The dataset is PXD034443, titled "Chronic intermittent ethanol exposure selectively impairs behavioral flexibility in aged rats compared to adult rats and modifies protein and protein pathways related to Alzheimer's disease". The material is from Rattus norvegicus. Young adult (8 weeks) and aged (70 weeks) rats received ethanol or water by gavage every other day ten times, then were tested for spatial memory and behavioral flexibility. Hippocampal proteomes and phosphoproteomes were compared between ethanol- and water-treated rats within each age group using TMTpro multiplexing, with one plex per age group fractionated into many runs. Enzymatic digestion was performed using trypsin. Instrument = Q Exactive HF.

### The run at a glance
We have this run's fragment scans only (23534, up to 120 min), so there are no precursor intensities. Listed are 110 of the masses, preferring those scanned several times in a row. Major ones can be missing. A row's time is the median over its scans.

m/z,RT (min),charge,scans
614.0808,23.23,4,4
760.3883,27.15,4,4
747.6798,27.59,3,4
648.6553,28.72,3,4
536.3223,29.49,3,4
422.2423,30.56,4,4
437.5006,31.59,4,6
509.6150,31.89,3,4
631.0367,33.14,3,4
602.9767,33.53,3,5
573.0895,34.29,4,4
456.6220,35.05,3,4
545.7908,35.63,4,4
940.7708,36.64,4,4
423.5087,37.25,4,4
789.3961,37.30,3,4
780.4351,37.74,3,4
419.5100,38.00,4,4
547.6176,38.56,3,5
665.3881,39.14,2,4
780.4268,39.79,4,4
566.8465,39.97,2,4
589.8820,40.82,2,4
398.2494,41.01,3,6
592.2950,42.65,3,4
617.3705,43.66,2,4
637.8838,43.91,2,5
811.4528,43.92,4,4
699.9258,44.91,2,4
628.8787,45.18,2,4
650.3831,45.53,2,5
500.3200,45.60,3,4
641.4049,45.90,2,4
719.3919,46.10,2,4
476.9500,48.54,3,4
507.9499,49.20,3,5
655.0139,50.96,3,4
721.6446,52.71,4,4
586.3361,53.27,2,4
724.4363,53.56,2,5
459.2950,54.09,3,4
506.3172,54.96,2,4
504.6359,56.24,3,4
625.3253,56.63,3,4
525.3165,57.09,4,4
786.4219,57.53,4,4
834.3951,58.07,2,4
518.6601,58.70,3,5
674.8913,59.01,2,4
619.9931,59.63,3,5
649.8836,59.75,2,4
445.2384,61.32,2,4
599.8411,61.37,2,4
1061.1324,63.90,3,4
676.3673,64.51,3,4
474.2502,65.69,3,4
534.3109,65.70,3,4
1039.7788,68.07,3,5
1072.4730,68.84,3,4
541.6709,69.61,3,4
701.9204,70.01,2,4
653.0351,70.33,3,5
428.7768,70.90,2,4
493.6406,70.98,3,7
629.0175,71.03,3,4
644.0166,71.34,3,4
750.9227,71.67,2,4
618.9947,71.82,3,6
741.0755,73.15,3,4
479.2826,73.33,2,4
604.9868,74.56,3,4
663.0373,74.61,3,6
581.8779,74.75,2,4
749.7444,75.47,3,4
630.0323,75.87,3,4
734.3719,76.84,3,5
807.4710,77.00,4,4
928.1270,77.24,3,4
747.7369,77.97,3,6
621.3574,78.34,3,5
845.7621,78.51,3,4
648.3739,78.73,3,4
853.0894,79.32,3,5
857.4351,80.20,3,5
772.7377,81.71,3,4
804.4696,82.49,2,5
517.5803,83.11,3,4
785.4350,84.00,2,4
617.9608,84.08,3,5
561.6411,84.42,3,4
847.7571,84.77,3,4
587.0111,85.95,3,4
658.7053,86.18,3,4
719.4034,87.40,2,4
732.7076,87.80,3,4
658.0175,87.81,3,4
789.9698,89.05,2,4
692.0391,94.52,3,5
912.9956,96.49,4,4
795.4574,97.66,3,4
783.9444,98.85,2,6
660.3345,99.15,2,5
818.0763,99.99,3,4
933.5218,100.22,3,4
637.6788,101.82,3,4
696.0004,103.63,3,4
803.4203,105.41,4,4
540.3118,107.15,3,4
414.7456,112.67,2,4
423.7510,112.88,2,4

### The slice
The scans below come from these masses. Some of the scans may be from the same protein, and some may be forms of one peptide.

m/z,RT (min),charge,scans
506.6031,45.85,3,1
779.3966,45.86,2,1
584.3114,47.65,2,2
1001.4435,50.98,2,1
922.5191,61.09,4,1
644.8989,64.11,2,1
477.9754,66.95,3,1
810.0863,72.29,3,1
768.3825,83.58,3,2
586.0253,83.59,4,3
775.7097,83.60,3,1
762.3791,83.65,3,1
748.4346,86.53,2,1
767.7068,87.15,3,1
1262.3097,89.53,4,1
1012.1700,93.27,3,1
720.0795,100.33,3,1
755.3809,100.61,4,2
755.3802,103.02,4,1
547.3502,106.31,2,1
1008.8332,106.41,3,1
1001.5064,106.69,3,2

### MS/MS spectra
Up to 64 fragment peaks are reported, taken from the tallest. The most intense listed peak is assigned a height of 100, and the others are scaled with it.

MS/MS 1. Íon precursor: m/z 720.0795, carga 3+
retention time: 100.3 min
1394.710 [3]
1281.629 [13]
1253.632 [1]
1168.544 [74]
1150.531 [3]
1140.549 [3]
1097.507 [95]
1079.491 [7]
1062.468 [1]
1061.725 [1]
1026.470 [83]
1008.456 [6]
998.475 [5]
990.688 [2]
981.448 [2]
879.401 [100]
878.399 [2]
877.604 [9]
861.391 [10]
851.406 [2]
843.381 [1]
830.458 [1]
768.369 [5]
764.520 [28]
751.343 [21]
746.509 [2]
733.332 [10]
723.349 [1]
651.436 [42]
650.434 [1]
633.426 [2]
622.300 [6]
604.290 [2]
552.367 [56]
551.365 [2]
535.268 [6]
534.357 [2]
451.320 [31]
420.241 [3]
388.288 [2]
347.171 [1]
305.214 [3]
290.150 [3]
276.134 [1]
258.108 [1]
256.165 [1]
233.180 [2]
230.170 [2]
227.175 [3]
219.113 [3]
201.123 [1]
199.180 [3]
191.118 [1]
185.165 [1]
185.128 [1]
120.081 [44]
Best hit: [TMTpro]-N[Deamidated]DSEQFAALLLVTK[TMTpro] [0.99]
Protein: Neurochondrin (Ncdn, O35095)
Fragment assignments:
  879.401 b5+
  1097.507 b7+
  1026.470 b6+
  1168.544 b8+
  552.367 y2+
  120.081 imm(F)
  651.436 y3+
  451.320 y1+
  764.520 y4+
  751.343 b4+
  1281.629 b9+
  861.391 b5-H2O+
  733.332 b4-H2O+
  877.604 y5+
  1079.491 b7-H2O+
  535.268 b2+
  1008.456 b6-H2O+
  622.300 b3+
  998.475 a6+
  219.113 int FA
  227.175 int LL
  1150.531 b8-H2O+
  290.150 int FAA
  305.214 intact tag
  1140.549 a8+
  420.241 b1+
  199.180 int LL-CO
  1394.710 b10+
  604.290 b3-H2O+
  990.688 y6+
  633.426 y3-H2O+
  851.406 a5+
  746.509 y4-H2O+
  534.357 y2-H2O+
  191.118 int FA-CO
  1253.632 a9+
  185.128 int AL
  201.123 int VT
  347.171 int QFA
  1061.725 y7+
  276.134 int QF
  258.108 int EQ
  256.165 int AAL
  723.349 a4+

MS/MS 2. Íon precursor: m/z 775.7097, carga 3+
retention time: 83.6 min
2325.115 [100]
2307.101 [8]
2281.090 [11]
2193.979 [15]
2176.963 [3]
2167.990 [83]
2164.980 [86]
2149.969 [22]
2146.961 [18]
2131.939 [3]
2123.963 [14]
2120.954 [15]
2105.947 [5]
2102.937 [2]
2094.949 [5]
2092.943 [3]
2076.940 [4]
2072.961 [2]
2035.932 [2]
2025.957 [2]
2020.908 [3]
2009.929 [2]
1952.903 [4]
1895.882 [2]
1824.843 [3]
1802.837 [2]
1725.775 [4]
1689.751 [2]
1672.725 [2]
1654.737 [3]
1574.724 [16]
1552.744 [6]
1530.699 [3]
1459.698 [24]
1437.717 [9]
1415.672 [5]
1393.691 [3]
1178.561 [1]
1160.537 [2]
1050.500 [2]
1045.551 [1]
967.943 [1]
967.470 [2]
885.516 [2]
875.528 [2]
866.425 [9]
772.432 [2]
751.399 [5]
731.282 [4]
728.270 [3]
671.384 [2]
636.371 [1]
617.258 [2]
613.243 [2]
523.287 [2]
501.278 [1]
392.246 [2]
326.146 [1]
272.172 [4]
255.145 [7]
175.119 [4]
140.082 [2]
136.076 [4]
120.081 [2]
Best hit: no confident match

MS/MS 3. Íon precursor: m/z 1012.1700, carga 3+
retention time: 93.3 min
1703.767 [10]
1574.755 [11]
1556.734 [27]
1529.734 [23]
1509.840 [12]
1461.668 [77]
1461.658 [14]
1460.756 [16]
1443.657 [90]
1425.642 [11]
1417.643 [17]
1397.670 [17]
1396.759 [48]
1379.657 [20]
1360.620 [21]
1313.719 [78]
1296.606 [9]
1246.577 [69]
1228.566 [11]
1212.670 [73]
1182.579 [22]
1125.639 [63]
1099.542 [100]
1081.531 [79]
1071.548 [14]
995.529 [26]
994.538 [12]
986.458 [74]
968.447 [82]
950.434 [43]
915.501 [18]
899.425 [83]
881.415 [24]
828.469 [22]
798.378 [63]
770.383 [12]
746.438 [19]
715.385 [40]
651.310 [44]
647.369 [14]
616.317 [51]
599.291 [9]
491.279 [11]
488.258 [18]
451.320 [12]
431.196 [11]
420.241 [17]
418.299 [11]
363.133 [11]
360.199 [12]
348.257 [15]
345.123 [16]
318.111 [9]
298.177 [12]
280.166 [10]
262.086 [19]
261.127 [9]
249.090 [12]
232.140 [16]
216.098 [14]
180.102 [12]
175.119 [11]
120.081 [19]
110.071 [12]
Best hit: [TMTpro]-DAC[Carbamidomethyl]FTSLM[Oxidation]NTLM[Oxidation]TSLPSLVQQQGR [0.99]
Protein: Neurochondrin (Ncdn, O35095)
Fragment assignments:
  1099.542 b7+
  1443.657 b10-H2O+
  899.425 b5+
  968.447 b6-H2O+
  1081.531 b7-H2O+
  1313.719 y12+
  1461.668 b10+
  986.458 b6+
  1212.670 y11+
  1246.577 b8+
  1125.639 y10+
  798.378 b4+
  616.317 y5+
  1396.759 y13-CH4SO+
  651.310 b3+
  715.385 y6+
  1556.734 b11-H2O+
  995.529 y9-NH3+
  881.415 b5-H2O+
  828.469 y7+
  1182.579 b8-CH4SO+
  1360.620 b9+
  120.081 imm(F)
  262.086 int M[Oxidation]N
  915.501 y8+
  488.258 y4+
  1397.670 b10-CH4SO+
  420.241 b1+
  1460.756 y13+
  345.123 int M[Oxidation]NT-H2O
  232.140 y2+
  1071.548 a7+
  216.098 int NT
  249.090 int M[Oxidation]T
  1509.840 y14-CH4SO+
  360.199 y3+
  994.538 y9-H2O+
  770.383 a4+
  298.177 int SLP
  491.279 b2+
  1574.755 b11+
  363.133 int M[Oxidation]NT
  175.119 y1+
  1228.566 b8-H2O+
  1703.767 b12-H2O+
  280.166 int SLP-H2O
  261.127 int LM[Oxidation]
  599.291 y5-NH3+

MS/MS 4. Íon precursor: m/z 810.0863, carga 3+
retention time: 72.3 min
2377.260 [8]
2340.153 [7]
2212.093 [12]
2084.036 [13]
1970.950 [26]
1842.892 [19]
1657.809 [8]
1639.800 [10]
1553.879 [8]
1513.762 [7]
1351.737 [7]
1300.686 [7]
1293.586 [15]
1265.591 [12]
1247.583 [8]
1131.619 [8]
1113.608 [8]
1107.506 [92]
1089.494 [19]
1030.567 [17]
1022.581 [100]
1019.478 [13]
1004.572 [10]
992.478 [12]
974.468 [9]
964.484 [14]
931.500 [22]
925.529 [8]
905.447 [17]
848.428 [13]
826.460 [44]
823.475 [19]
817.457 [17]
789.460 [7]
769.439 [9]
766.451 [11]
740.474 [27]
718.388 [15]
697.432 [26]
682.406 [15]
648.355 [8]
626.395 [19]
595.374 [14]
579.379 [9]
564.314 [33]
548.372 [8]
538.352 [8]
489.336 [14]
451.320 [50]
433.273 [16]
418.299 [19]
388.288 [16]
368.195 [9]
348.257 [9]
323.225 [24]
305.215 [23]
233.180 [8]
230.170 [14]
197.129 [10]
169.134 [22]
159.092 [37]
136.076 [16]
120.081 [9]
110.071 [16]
Best hit: [TMTpro]-LAHAC[Trioxidation]GSDWIPVGSSGSK[TMTpro] [0.90]
Protein: Neurochondrin (Ncdn, O35095)
Fragment assignments:
  1022.581 y8+
  1107.506 b8+
  451.320 y1+
  826.460 y6+
  159.092 imm(W)
  697.432 b4+
  305.215 intact tag
  169.134 int PV-CO
  1089.494 b8-H2O+
  626.395 b3+
  418.299 b1+
  905.447 b6+
  110.071 imm(H)
  1293.586 b9+
  682.406 y4+
  595.374 y3+
  964.484 a7+
  489.336 b2+
  848.428 b5+
  1265.591 a9+
  992.478 b7+
  197.129 int PV
  1004.572 y8-H2O+
  769.439 y5+
  974.468 b7-H2O+
  538.352 y2+
  925.529 y7+

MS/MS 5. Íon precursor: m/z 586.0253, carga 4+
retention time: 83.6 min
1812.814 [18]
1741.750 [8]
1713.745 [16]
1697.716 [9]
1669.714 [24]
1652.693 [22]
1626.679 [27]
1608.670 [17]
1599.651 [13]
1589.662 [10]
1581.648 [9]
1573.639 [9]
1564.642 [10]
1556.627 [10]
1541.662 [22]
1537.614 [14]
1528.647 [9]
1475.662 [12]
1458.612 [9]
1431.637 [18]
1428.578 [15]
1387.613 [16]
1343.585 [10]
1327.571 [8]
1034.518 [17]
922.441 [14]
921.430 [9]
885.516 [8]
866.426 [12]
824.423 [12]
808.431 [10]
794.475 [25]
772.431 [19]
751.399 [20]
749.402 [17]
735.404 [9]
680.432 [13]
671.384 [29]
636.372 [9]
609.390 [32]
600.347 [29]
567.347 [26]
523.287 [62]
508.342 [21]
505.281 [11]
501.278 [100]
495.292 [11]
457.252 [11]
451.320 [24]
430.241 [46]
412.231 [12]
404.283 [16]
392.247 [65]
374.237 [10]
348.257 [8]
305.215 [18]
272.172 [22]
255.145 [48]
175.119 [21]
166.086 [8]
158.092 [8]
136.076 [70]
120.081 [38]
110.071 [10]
Best hit: unidentified

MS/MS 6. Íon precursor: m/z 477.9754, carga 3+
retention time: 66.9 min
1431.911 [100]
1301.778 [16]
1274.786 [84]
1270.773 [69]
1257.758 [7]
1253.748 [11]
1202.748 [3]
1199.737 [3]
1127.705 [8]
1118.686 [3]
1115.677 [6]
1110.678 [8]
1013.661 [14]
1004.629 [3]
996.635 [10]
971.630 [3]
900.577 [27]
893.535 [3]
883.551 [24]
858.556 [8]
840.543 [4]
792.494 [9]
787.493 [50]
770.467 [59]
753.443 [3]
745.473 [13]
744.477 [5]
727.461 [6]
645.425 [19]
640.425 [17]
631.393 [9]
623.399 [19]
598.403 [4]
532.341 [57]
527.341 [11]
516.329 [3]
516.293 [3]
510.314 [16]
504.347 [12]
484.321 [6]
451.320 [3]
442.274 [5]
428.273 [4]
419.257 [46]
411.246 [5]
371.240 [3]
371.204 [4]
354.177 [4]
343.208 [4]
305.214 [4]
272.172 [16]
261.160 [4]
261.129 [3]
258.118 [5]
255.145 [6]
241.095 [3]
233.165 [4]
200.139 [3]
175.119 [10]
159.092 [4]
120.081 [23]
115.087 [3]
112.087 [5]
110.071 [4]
Best hit: [TMTpro]-NIIFLVRPR [0.99]
Protein: Vacuolar protein sorting-associated protein 33A (Vps33a, Q63615)
Fragment assignments:
  1431.911 precursor+
  770.467 y6-NH3+
  532.341 b2+
  787.493 y6+
  419.257 b1+
  900.577 y7+
  883.551 y7-NH3+
  120.081 imm(F)
  623.399 y5-NH3+
  645.425 b3+
  640.425 y5+
  272.172 y2+
  510.314 y4-NH3+
  1013.661 y8+
  504.347 a2+
  527.341 y4+
  175.119 y1+
  996.635 y8-NH3+
  792.494 b4+
  255.145 y2-NH3+
  411.246 y3-NH3+
  112.087 imm(R-NH3)
  233.165 int IF-CO
  261.160 int IF
  428.273 y3+
  305.214 intact tag
  516.329 int FLVR

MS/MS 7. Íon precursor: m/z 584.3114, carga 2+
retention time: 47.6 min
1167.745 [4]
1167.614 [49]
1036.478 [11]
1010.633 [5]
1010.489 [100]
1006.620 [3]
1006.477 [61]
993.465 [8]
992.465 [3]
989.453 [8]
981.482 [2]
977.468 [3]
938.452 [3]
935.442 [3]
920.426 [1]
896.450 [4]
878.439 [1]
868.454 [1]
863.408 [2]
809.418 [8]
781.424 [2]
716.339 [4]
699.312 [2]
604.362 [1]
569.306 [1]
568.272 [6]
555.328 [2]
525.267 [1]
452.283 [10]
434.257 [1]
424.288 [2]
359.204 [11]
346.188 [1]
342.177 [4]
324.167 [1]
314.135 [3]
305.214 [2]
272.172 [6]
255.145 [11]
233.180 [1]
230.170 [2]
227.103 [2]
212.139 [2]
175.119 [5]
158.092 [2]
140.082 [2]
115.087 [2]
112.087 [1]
Best hit: [TMTpro]-FMPESPR [0.98]
Protein: Synaptic vesicle glycoprotein 2B (Sv2b, Q63564) (or a close relative)
Fragment assignments:
  1167.614 precursor+
  359.204 y3+
  255.145 y2-NH3+
  452.283 b1+
  809.418 b4+
  272.172 y2+
  568.272 y5-NH3+
  175.119 y1+
  896.450 b5+
  342.177 y3-NH3+
  716.339 y6+
  314.135 int PES
  781.424 a4+
  424.288 a1+
  158.092 y1-NH3+
  699.312 y6-NH3+
  305.214 intact tag
  555.328 a2+
  112.087 imm(R-NH3)
  878.439 b5-H2O+
  868.454 a5+

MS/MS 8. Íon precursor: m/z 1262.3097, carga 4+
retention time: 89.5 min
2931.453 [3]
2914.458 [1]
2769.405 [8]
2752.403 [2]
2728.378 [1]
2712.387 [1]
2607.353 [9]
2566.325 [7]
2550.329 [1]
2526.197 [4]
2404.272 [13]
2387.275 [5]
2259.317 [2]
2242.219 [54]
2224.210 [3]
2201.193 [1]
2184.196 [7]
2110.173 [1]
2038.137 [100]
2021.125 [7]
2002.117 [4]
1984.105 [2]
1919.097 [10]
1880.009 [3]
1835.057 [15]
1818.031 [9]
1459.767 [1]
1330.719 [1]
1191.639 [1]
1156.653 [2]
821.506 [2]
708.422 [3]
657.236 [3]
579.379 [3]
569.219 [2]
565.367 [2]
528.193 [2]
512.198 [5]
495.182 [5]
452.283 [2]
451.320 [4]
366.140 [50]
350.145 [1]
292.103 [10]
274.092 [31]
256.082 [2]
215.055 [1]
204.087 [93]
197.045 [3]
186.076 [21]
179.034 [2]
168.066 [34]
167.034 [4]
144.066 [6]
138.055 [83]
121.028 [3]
Best hit: [TMTpro]-FIN[Glycan:HexNAc6Hex6Fuc1NeuAc3]STFLEQK[TMTpro] selected as M+1 [0.90]
Protein: Synaptic vesicle glycoprotein 2B (Sv2b, Q63564)
Fragment assignments:
  2038.137 Y1+
  204.087 HexNAc oxonium
  138.055 HexNAc fragment oxonium
  366.140 HexHexNAc oxonium
  168.066 HexNAc-2H2O oxonium
  274.092 NeuAc-H2O oxonium
  186.076 HexNAc-H2O oxonium
  1835.057 Y0+
  292.103 NeuAc oxonium
  2184.196 Y1+Fuc+
  144.066 HexNAc fragment oxonium
  512.198 HexHexNAcFuc oxonium
  2387.275 Y2+Fuc+
  451.320 y1+
  579.379 y2+
  708.422 y3+
  657.236 HexHexNAcNeuAc oxonium
  821.506 y4+
  528.193 Hex2HexNAc oxonium
  452.283 b1+
  565.367 b2+
  1156.653 y7+

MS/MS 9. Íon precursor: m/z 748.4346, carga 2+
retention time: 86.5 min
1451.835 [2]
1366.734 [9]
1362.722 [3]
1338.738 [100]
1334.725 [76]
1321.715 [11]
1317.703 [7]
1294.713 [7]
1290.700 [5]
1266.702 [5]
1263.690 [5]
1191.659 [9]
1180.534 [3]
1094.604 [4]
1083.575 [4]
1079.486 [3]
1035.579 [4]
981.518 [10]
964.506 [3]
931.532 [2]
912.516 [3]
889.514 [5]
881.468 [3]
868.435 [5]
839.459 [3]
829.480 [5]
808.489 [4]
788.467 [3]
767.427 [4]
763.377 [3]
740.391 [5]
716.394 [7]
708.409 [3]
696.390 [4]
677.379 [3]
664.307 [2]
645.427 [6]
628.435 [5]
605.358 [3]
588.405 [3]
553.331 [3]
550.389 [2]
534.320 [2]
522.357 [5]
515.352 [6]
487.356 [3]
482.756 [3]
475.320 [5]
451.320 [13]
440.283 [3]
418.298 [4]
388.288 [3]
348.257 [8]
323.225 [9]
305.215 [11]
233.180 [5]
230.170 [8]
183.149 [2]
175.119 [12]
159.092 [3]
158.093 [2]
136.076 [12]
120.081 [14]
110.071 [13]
Best hit: [TMTpro]-PILC[Carbamidomethyl]TFLTAR [0.90]
Protein: Neurochondrin (Ncdn, O35095)
Fragment assignments:
  120.081 imm(F)
  175.119 y1+
  305.215 intact tag
  981.518 y8+
  515.352 b2+
  889.514 b5+
  628.435 b3+
  868.435 y7+
  1094.604 y9+
  708.409 y6+
  788.467 b4+
  487.356 a2+
  158.093 y1-NH3+

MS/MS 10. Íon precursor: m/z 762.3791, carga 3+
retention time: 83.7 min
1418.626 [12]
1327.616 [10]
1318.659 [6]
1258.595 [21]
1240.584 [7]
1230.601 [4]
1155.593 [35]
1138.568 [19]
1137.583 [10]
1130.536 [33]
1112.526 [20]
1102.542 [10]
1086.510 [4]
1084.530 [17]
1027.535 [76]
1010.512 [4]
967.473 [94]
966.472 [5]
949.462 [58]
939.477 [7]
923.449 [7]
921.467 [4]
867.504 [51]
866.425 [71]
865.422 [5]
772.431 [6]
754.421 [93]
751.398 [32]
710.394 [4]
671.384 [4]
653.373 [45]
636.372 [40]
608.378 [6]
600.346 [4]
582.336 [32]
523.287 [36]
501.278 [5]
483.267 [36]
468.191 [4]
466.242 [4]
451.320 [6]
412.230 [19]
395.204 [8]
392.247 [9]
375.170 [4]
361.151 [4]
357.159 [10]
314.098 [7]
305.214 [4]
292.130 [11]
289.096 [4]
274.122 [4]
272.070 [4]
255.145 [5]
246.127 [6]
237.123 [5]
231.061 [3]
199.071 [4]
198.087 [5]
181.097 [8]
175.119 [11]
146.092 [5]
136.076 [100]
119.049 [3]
Best hit: no peptide assigned

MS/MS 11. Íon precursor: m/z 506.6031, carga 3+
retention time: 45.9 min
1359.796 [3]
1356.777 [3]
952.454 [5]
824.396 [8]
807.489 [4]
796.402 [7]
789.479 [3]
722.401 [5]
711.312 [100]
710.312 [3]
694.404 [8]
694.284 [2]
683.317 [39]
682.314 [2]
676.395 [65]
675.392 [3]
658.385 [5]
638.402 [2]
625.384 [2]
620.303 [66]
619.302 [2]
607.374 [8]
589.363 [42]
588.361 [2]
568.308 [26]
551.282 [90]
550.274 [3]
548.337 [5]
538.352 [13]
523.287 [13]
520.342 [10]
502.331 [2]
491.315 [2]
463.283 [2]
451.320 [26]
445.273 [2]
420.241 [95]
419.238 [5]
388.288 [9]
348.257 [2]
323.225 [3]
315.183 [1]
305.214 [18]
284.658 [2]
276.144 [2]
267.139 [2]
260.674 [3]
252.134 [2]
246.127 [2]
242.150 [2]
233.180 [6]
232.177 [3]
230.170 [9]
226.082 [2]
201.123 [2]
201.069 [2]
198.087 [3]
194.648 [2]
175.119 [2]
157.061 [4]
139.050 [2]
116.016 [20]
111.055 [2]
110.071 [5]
Best hit: unidentified

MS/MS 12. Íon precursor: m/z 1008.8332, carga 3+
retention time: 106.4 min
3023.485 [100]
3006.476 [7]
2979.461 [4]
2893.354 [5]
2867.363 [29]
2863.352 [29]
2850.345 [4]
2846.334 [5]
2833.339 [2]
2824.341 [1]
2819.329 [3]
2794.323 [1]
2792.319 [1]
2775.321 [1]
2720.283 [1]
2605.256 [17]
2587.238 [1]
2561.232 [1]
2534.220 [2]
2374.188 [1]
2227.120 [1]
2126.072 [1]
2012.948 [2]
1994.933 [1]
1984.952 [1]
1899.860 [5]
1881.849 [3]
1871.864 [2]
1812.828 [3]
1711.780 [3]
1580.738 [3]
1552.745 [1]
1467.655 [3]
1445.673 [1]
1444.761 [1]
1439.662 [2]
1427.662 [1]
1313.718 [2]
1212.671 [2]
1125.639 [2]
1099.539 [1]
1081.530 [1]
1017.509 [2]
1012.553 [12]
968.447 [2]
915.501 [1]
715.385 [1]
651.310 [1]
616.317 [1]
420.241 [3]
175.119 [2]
Best hit: unknown

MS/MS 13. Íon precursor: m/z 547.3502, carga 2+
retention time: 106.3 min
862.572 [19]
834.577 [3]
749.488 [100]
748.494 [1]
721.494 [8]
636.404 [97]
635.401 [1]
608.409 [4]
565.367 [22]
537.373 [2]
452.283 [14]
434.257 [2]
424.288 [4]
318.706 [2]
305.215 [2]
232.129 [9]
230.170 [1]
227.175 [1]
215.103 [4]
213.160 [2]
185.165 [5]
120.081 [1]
Best hit: [TMTpro]-FLALLVN [0.98]
Protein: Neurochondrin (Ncdn, O35095)
Fragment assignments:
  749.488 b4+
  636.404 b3+
  565.367 b2+
  862.572 b5+
  452.283 b1+
  232.129 y2+
  721.494 a4+
  185.165 int LV-CO
  215.103 y2-NH3+
  424.288 a1+
  608.409 a3+
  834.577 a5+
  305.215 intact tag
  213.160 int LV
  537.373 a2+
  120.081 imm(F)
  227.175 int LL

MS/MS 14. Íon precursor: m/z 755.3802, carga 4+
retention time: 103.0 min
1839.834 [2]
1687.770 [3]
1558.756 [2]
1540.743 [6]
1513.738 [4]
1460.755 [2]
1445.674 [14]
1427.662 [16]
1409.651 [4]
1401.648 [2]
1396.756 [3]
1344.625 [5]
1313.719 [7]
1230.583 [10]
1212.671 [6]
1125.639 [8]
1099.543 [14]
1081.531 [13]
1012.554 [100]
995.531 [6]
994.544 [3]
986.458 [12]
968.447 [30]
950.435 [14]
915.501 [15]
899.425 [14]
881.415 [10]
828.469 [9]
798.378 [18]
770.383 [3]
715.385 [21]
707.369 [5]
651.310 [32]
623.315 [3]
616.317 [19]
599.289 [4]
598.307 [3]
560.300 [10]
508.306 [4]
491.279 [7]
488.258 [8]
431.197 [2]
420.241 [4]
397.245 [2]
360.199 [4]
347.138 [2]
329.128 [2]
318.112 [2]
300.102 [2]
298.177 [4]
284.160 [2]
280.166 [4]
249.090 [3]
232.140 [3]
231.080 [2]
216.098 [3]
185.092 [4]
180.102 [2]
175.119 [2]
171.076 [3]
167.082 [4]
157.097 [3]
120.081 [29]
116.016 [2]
Relative to scan 3, the neutral mass is about 16.00 Da lighter. Shared peaks include scan 3's y5+, y6+, y7+, y8+, y10+, y11+, y12+ and y13+. Moved by the same mass: that scan's b8+ to 1230.583, b9+ to 1344.625, b10+ to 1445.674, b11+ to 1558.756.
Best hit: [TMTpro]-DAC[Carbamidomethyl]FTSLMNTLM[Oxidation]TSLPSLVQQQGR [0.99]
Protein: Neurochondrin (Ncdn, O35095)
Fragment assignments:
  1012.554 y9+
  651.310 b3+
  968.447 b6-H2O+
  120.081 imm(F)
  715.385 y6+
  616.317 y5+
  798.378 b4+
  1427.662 b10-H2O+
  915.501 y8+
  1445.674 b10+
  899.425 b5+
  1099.543 b7+
  1081.531 b7-H2O+
  986.458 b6+
  881.415 b5-H2O+
  1230.583 b8+
  828.469 y7+
  1125.639 y10+
  488.258 y4+
  1313.719 y12+
  491.279 b2+
  1540.743 b11-H2O+
  995.531 y9-NH3+
  1212.671 y11+
  1344.625 b9+
  185.092 int PS
  298.177 int SLP
  280.166 int SLP-H2O
  420.241 b1+
  599.289 y5-NH3+
  167.082 int PS-H2O
  360.199 y3+
  1687.770 b12-H2O+
  249.090 int M[Oxidation]T
  232.140 y2+
  157.097 int PS-CO
  623.315 a3+
  1396.756 y13-CH4SO+
  216.098 int NT
  770.383 a4+
  994.544 y9-H2O+
  347.138 int MNT
  1460.755 y13+
  231.080 int M[Oxidation]T-H2O
  329.128 int MNT-H2O
  1558.756 b11+
  175.119 y1+
  397.245 int PSLV

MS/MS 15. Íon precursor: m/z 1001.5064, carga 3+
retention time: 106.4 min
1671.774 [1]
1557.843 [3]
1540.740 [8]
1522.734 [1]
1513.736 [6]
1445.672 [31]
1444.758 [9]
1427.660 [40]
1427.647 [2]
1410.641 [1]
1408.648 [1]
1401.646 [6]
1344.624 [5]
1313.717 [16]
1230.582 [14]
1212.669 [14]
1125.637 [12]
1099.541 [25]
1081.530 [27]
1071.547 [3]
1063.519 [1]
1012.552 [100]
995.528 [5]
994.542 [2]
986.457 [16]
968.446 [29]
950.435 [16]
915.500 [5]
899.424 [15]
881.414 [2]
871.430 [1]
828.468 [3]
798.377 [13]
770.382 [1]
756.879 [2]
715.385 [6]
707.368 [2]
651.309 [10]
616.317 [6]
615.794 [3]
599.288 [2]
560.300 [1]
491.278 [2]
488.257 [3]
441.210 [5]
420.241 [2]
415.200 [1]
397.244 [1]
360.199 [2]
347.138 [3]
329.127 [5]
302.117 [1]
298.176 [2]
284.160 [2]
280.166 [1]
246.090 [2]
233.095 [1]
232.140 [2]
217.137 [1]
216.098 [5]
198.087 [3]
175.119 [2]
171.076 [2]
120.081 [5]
Against scan 14, the neutral mass is about 15.99 Da lighter. Shared peaks include scan 14's y5+, y6+, y7+, y8+, y9+, y10+, y11+ and y12+. Moved by the same mass: that scan's y13+ to 1444.758.
Best hit: [TMTpro]-DAC[Carbamidomethyl]FTSLMNTLMTSLPSLVQQQGR [0.99]
Protein: Neurochondrin (Ncdn, O35095)
Fragment assignments:
  1012.552 y9+
  1427.660 b10-H2O+
  1445.672 b10+
  968.446 b6-H2O+
  1081.530 b7-H2O+
  1099.541 b7+
  986.457 b6+
  1313.717 y12+
  899.424 b5+
  1230.582 b8+
  1212.669 y11+
  798.377 b4+
  1125.637 y10+
  651.309 b3+
  1444.758 y13+
  1540.740 b11-H2O+
  715.385 y6+
  616.317 y5+
  216.098 int NT
  1344.624 b9+
  915.500 y8+
  120.081 imm(F)
  329.127 int MNT-H2O
  995.528 y9-NH3+
  347.138 int MNT
  198.087 int NT-H2O
  828.468 y7+
  1071.547 a7+
  488.257 y4+
  1557.843 y14+
  420.241 b1+
  881.414 b5-H2O+
  232.140 y2+
  298.176 int SLP
  491.278 b2+
  246.090 int MN
  360.199 y3+
  994.542 y9-H2O+
  175.119 y1+
  599.288 y5-NH3+
  280.166 int SLP-H2O
  397.244 int PSLV
  770.382 a4+
  871.430 a5+
  1671.774 b12-H2O+
  233.095 int MT

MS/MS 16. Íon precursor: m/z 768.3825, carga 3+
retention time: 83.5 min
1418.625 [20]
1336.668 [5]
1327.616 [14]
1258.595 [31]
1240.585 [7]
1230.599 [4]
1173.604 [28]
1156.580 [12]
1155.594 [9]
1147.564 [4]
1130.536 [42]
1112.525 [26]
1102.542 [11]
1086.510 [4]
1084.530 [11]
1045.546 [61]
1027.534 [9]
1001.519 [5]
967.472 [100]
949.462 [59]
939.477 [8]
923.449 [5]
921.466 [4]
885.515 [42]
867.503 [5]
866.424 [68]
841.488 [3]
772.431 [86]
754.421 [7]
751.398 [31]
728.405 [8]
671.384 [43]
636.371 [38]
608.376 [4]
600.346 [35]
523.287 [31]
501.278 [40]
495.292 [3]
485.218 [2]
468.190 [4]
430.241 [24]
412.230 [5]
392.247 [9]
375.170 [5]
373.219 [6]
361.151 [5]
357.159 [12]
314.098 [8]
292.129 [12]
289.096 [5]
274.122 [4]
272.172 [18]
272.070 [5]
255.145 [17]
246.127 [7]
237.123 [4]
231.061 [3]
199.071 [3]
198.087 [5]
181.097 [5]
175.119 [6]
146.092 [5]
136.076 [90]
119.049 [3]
Best hit: [TMTpro]-SMIDDTYQC[Carbamidomethyl]LTAVAGTPR [0.99]
Protein: Neurochondrin (Ncdn, O35095)
Fragment assignments:
  967.472 b6+
  136.076 imm(Y)
  772.431 y8+
  866.424 b5+
  1045.546 y10+
  949.462 b6-H2O+
  671.384 y7+
  885.515 y9+
  1130.536 b7+
  501.278 y5+
  636.371 b3+
  600.346 y6+
  1258.595 b8+
  751.398 b4+
  523.287 b2+
  1173.604 y11+
  1112.525 b7-H2O+
  430.241 y4+
  1418.625 b9+
  272.172 y2+
  255.145 y2-NH3+
  357.159 int C[Carbamidomethyl]LT-H2O
  1156.580 y11-NH3+
  292.129 int YQ
  1102.542 a7+
  1155.594 y11-H2O+
  1027.534 y10-H2O+
  392.247 b1+
  939.477 a6+
  1240.585 b8-H2O+
  754.421 y8-H2O+
  246.127 int C[Carbamidomethyl]L-CO
  175.119 y1+
  373.219 y3+
  1336.668 y12+
  289.096 int QC[Carbamidomethyl]
  867.503 y9-H2O+
  412.230 y4-H2O+
  375.170 int C[Carbamidomethyl]LT
  1230.599 a8+
  274.122 int C[Carbamidomethyl]L
  608.376 a3+
  231.061 int DD
  495.292 a2+

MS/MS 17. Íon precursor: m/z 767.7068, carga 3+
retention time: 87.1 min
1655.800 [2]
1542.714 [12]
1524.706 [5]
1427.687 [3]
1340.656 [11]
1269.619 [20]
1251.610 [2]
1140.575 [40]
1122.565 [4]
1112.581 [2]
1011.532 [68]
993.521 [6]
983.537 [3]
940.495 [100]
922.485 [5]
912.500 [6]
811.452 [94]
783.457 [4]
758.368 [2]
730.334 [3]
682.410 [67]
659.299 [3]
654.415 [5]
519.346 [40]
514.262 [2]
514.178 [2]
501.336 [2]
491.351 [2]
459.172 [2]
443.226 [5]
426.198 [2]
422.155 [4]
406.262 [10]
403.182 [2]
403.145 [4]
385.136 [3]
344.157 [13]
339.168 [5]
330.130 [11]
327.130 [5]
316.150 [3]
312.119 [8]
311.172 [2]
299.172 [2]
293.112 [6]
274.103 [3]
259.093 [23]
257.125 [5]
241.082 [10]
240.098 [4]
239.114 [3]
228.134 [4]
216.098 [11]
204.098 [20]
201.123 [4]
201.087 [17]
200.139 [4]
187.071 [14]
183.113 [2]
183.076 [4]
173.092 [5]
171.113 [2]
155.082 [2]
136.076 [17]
Best hit: [TMTpro]-TLYEEAEEASDISQQVAN [0.99]
Protein: Neurochondrin (Ncdn, O35095)
Fragment assignments:
  940.495 b5+
  811.452 b4+
  1011.532 b6+
  682.410 b3+
  1140.575 b7+
  519.346 b2+
  259.093 int EE
  1269.619 b8+
  204.098 y2+
  136.076 imm(Y)
  201.087 int EA
  187.071 y2-NH3+
  344.157 int SQQ
  1542.714 b11+
  1340.656 b9+
  216.098 int SQ
  330.130 int EEA
  241.082 int EE-H2O
  406.262 b1+
  312.119 int EEA-H2O
  912.500 a5+
  993.521 b6-H2O+
  293.112 int YE
  1524.706 b11-H2O+
  922.485 b5-H2O+
  257.125 int QQ
  654.415 a3+
  443.226 int SQQV
  173.092 int EA-CO
  783.457 a4+
  183.076 int EA-H2O
  200.139 int QV-CO
  228.134 int QV
  422.155 int YEE
  201.123 int IS
  1122.565 b7-H2O+
  403.145 int EASD
  1427.687 b10+
  983.537 a6+
  316.150 int SDI
  274.103 int ASD
  299.172 int QVA
  1112.581 a7+
  501.336 b2-H2O+
  459.172 int EEAE
  171.113 int VA
  1251.610 b8-H2O+
  1655.800 b12+
  491.351 a2+
  183.113 int IS-H2O
  403.182 int SDIS

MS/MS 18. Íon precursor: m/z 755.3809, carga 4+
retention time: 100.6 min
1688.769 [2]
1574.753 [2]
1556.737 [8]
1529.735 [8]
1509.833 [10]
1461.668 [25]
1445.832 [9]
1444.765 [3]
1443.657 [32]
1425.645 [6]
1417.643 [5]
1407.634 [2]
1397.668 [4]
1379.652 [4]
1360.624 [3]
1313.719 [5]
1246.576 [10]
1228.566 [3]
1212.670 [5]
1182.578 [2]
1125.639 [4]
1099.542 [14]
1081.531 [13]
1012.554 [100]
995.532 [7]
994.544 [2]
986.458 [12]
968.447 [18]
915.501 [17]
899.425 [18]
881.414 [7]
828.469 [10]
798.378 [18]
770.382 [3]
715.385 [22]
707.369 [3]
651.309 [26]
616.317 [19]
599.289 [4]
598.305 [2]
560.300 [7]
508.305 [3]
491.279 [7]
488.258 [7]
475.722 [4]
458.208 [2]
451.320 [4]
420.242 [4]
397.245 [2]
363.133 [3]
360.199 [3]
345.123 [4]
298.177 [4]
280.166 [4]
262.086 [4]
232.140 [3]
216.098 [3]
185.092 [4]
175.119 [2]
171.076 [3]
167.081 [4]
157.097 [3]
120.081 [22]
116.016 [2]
The same precursor as scan 14, but 2 min earlier. A modification may sit on another residue here, which would move the fragments between the two sites. Recurring here: that scan's y5+, y6+, y7+, y8+, y9+, y10+, y11+ and y12+.
Best hit: [TMTpro]-DAC[Carbamidomethyl]FTSLM[Oxidation]NTLMTSLPSLVQQQGR [0.99]
Protein: Neurochondrin (Ncdn, O35095)
Fragment assignments:
  1012.554 y9+
  1443.657 b10-H2O+
  651.309 b3+
  1461.668 b10+
  715.385 y6+
  120.081 imm(F)
  616.317 y5+
  968.447 b6-H2O+
  798.378 b4+
  899.425 b5+
  915.501 y8+
  1099.542 b7+
  1081.531 b7-H2O+
  986.458 b6+
  828.469 y7+
  1246.576 b8+
  1556.737 b11-H2O+
  488.258 y4+
  995.532 y9-NH3+
  881.414 b5-H2O+
  491.279 b2+
  1313.719 y12+
  1212.670 y11+
  185.092 int PS
  298.177 int SLP
  345.123 int M[Oxidation]NT-H2O
  280.166 int SLP-H2O
  420.242 b1+
  1125.639 y10+
  262.086 int M[Oxidation]N
  599.289 y5-NH3+
  167.081 int PS-H2O
  1397.668 b10-CH4SO+
  770.382 a4+
  1444.765 y13+
  360.199 y3+
  232.140 y2+
  157.097 int PS-CO
  1360.624 b9+
  363.133 int M[Oxidation]NT
  216.098 int NT
  1228.566 b8-H2O+
  994.544 y9-H2O+
  175.119 y1+
  1574.753 b11+
  397.245 int PSLV
  1688.769 b12-NH3+
  1182.578 b8-CH4SO+

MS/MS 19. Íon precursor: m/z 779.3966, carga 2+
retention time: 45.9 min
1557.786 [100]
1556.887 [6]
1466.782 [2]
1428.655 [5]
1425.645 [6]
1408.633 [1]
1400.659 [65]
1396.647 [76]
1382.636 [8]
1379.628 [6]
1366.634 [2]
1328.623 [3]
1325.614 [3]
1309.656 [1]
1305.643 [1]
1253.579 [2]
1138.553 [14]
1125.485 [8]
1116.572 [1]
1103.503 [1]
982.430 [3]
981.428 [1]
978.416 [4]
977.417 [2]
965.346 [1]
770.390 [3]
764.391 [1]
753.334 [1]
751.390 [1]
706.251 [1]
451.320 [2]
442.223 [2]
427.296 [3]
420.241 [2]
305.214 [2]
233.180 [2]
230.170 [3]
Best hit: not identified

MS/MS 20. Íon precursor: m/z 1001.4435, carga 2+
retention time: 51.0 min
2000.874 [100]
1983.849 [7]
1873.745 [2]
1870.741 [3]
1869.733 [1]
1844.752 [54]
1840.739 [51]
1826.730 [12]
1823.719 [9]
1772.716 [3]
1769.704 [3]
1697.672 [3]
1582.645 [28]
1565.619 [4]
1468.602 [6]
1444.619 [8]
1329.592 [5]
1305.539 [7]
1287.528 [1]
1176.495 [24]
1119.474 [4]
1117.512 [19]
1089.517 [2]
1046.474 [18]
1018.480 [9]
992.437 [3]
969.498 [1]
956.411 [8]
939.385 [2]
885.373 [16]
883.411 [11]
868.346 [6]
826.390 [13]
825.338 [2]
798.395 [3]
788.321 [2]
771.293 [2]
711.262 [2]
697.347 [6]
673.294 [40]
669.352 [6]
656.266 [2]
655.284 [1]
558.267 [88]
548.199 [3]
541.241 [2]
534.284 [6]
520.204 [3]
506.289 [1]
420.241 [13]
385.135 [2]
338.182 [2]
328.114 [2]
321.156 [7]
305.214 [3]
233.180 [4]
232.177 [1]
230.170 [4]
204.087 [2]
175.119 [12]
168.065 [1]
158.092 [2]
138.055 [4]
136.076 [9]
Best hit: [TMTpro]-DNYEGYAPN[Deamidated]DGYYR [0.99]
Protein: Synaptic vesicle glycoprotein 2B (Sv2b, Q63564)
Fragment assignments:
  558.267 y4+
  673.294 y5+
  1582.645 y13+
  1176.495 y10+
  1117.512 b7+
  1046.474 b6+
  885.373 y7+
  826.390 b4+
  420.241 b1+
  175.119 y1+
  883.411 b5+
  136.076 imm(Y)
  1018.480 a6+
  956.411 y8+
  1444.619 b10+
  1305.539 y11+
  321.156 y2-NH3+
  534.284 b2+
  697.347 b3+
  1468.602 y12+
  868.346 y7-NH3+
  669.352 a3+
  1329.592 b9+
  1565.619 y13-NH3+
  1119.474 y9+
  992.437 precursor-H2O++
  798.395 a4+
  305.214 intact tag
  548.199 int PN[Deamidated]DGY
  939.385 y8-NH3+
  328.114 int PN[Deamidated]D
  158.092 y1-NH3+
  1089.517 a7+
  385.135 int PN[Deamidated]DG
  656.266 y5-NH3+
  338.182 y2+
  541.241 y4-NH3+
  771.293 y6-NH3+
  788.321 y6+
  711.262 int PN[Deamidated]DGYY
  506.289 a2+
  1287.528 y11-H2O+
  655.284 y5-H2O+

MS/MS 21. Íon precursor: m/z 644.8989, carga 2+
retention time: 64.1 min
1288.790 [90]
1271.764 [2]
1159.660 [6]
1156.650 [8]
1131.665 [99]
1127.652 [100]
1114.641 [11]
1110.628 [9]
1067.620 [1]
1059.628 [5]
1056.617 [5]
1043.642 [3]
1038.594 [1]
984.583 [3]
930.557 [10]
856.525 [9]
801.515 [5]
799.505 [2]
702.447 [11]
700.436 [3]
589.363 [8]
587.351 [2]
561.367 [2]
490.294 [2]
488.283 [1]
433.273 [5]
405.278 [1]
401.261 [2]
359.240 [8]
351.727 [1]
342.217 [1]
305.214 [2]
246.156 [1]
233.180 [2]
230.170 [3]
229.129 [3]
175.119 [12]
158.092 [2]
Best hit: [TMTpro]-QGVLVELAR [0.99]
Protein: Neurochondrin (Ncdn, O35095)
Fragment assignments:
  1288.790 precursor+
  175.119 y1+
  702.447 b4+
  930.557 b6+
  856.525 y8+
  589.363 b3+
  359.240 y3+
  801.515 b5+
  433.273 b1+
  700.436 y6+
  229.129 y2-NH3+
  1043.642 b7+
  158.092 y1-NH3+
  490.294 b2+
  305.214 intact tag
  587.351 y5+
  561.367 a3+
  799.505 y7+
  488.283 y4+
  405.278 a1+
  342.217 y3-NH3+
  246.156 y2+

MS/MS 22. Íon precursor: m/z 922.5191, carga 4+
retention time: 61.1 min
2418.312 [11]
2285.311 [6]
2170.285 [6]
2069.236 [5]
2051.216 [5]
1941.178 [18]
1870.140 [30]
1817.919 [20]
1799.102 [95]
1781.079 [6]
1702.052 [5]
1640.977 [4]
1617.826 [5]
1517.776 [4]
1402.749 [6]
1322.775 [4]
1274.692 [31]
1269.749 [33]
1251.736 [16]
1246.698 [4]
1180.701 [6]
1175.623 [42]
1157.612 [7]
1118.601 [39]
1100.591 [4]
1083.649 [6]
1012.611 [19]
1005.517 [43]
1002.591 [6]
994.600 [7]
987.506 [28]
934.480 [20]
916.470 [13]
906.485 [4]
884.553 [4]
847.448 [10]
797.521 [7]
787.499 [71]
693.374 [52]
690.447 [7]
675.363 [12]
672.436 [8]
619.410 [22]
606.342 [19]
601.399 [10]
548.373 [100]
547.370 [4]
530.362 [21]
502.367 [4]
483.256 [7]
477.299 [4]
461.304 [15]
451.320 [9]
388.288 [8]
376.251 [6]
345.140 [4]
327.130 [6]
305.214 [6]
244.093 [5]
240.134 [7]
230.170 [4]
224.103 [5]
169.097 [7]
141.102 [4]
Best hit: [TMTpro]-ATESPGSALGVQDTQAAPK[TMTpro]PGLSQPAAPK[TMTpro] [0.99]
Protein: Ubiquitin carboxyl-terminal hydrolase 30 (Usp30, D3ZPG5)
Fragment assignments:
  548.373 y2+
  1799.102 y12+
  787.499 y5+
  693.374 b4+
  1005.517 b8+
  1175.623 b10+
  1118.601 b9+
  1269.749 y10+
  1274.692 b11+
  1870.140 y13+
  987.506 b8-H2O+
  619.410 y3+
  530.362 y2-H2O+
  934.480 b7+
  1817.919 b16+
  606.342 b3+
  1941.178 y14+
  1251.736 y10-H2O+
  916.470 b7-H2O+
  675.363 b4-H2O+
  2418.312 b19+
  601.399 y3-H2O+
  847.448 b6+
  451.320 y1+
  672.436 y4-H2O+
  1157.612 b10-H2O+
  483.256 int PGLSQ
  169.097 int AP
  797.521 int PK[TMTpro]PGL
  690.447 y4+
  240.134 int AAP
  376.251 b1+
  305.214 intact tag
  327.130 int QDT-H2O
  1781.079 y12-H2O+
  2170.285 y16+
  1402.749 b12+
  1002.591 y7+
  2285.311 y17+
  2069.236 y15+
  1702.052 y11+
  2051.216 y15-H2O+
  244.093 int QD
  906.485 a7+
  1517.776 b13+
  345.140 int QDT
  477.299 b2+
  884.553 int PK[TMTpro]PGLS
  1100.591 b9-H2O+
  141.102 int AP-CO
  1246.698 a11+

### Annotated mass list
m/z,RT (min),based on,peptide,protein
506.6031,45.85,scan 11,unassigned,-
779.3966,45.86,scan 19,unassigned,-
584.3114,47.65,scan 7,[TMTpro]-FMPESPR,Sv2b (or a close relative)
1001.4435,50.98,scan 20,[TMTpro]-DNYEGYAPN[Deamidated]DGYYR,Sv2b
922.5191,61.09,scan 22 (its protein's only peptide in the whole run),[TMTpro]-ATESPGSALGVQDTQAAPK[TMTpro]PGLSQPAAPK[TMTpro],Usp30 (rests on one peptide)
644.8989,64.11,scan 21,[TMTpro]-QGVLVELAR,Ncdn
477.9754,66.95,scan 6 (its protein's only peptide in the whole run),[TMTpro]-NIIFLVRPR,Vps33a (rests on one peptide)
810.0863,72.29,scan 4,[TMTpro]-LAHAC[Trioxidation]GSDWIPVGSSGSK[TMTpro],Ncdn
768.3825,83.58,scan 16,[TMTpro]-SMIDDTYQC[Carbamidomethyl]LTAVAGTPR,Ncdn
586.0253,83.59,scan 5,unassigned,-
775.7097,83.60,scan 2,unassigned,-
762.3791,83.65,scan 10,unassigned,-
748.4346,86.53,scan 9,[TMTpro]-PILC[Carbamidomethyl]TFLTAR,Ncdn
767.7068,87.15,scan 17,[TMTpro]-TLYEEAEEASDISQQVAN,Ncdn
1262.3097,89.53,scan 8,[TMTpro]-FIN[Glycan:HexNAc6Hex6Fuc1NeuAc3]STFLEQK[TMTpro] selected as M+1,Sv2b
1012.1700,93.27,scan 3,[TMTpro]-DAC[Carbamidomethyl]FTSLM[Oxidation]NTLM[Oxidation]TSLPSLVQQQGR,Ncdn
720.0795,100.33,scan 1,[TMTpro]-N[Deamidated]DSEQFAALLLVTK[TMTpro],Ncdn
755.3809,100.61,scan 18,[TMTpro]-DAC[Carbamidomethyl]FTSLM[Oxidation]NTLMTSLPSLVQQQGR,Ncdn
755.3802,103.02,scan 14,[TMTpro]-DAC[Carbamidomethyl]FTSLMNTLM[Oxidation]TSLPSLVQQQGR,Ncdn
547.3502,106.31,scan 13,[TMTpro]-FLALLVN,Ncdn
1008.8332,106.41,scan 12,unassigned,-
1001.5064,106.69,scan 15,[TMTpro]-DAC[Carbamidomethyl]FTSLMNTLMTSLPSLVQQQGR,Ncdn

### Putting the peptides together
- Scans 1, 3, 4, 9, 13, 14, 15, 16, 17, 18 and 21: 8 peptides of Neurochondrin (Ncdn, O35095). These scans cover residues 48-61, 131-140, 150-167, 288-312, 427-444, 539-562 and 688-696 of its 729 residues.
- Scans 7, 8 and 20: 3 peptides of Synaptic vesicle glycoprotein 2B (Sv2b, Q63564). These scans cover residues 8-21, 296-302 and 514-523 of its 683 residues. 1 of the peptides could also come from a close relative.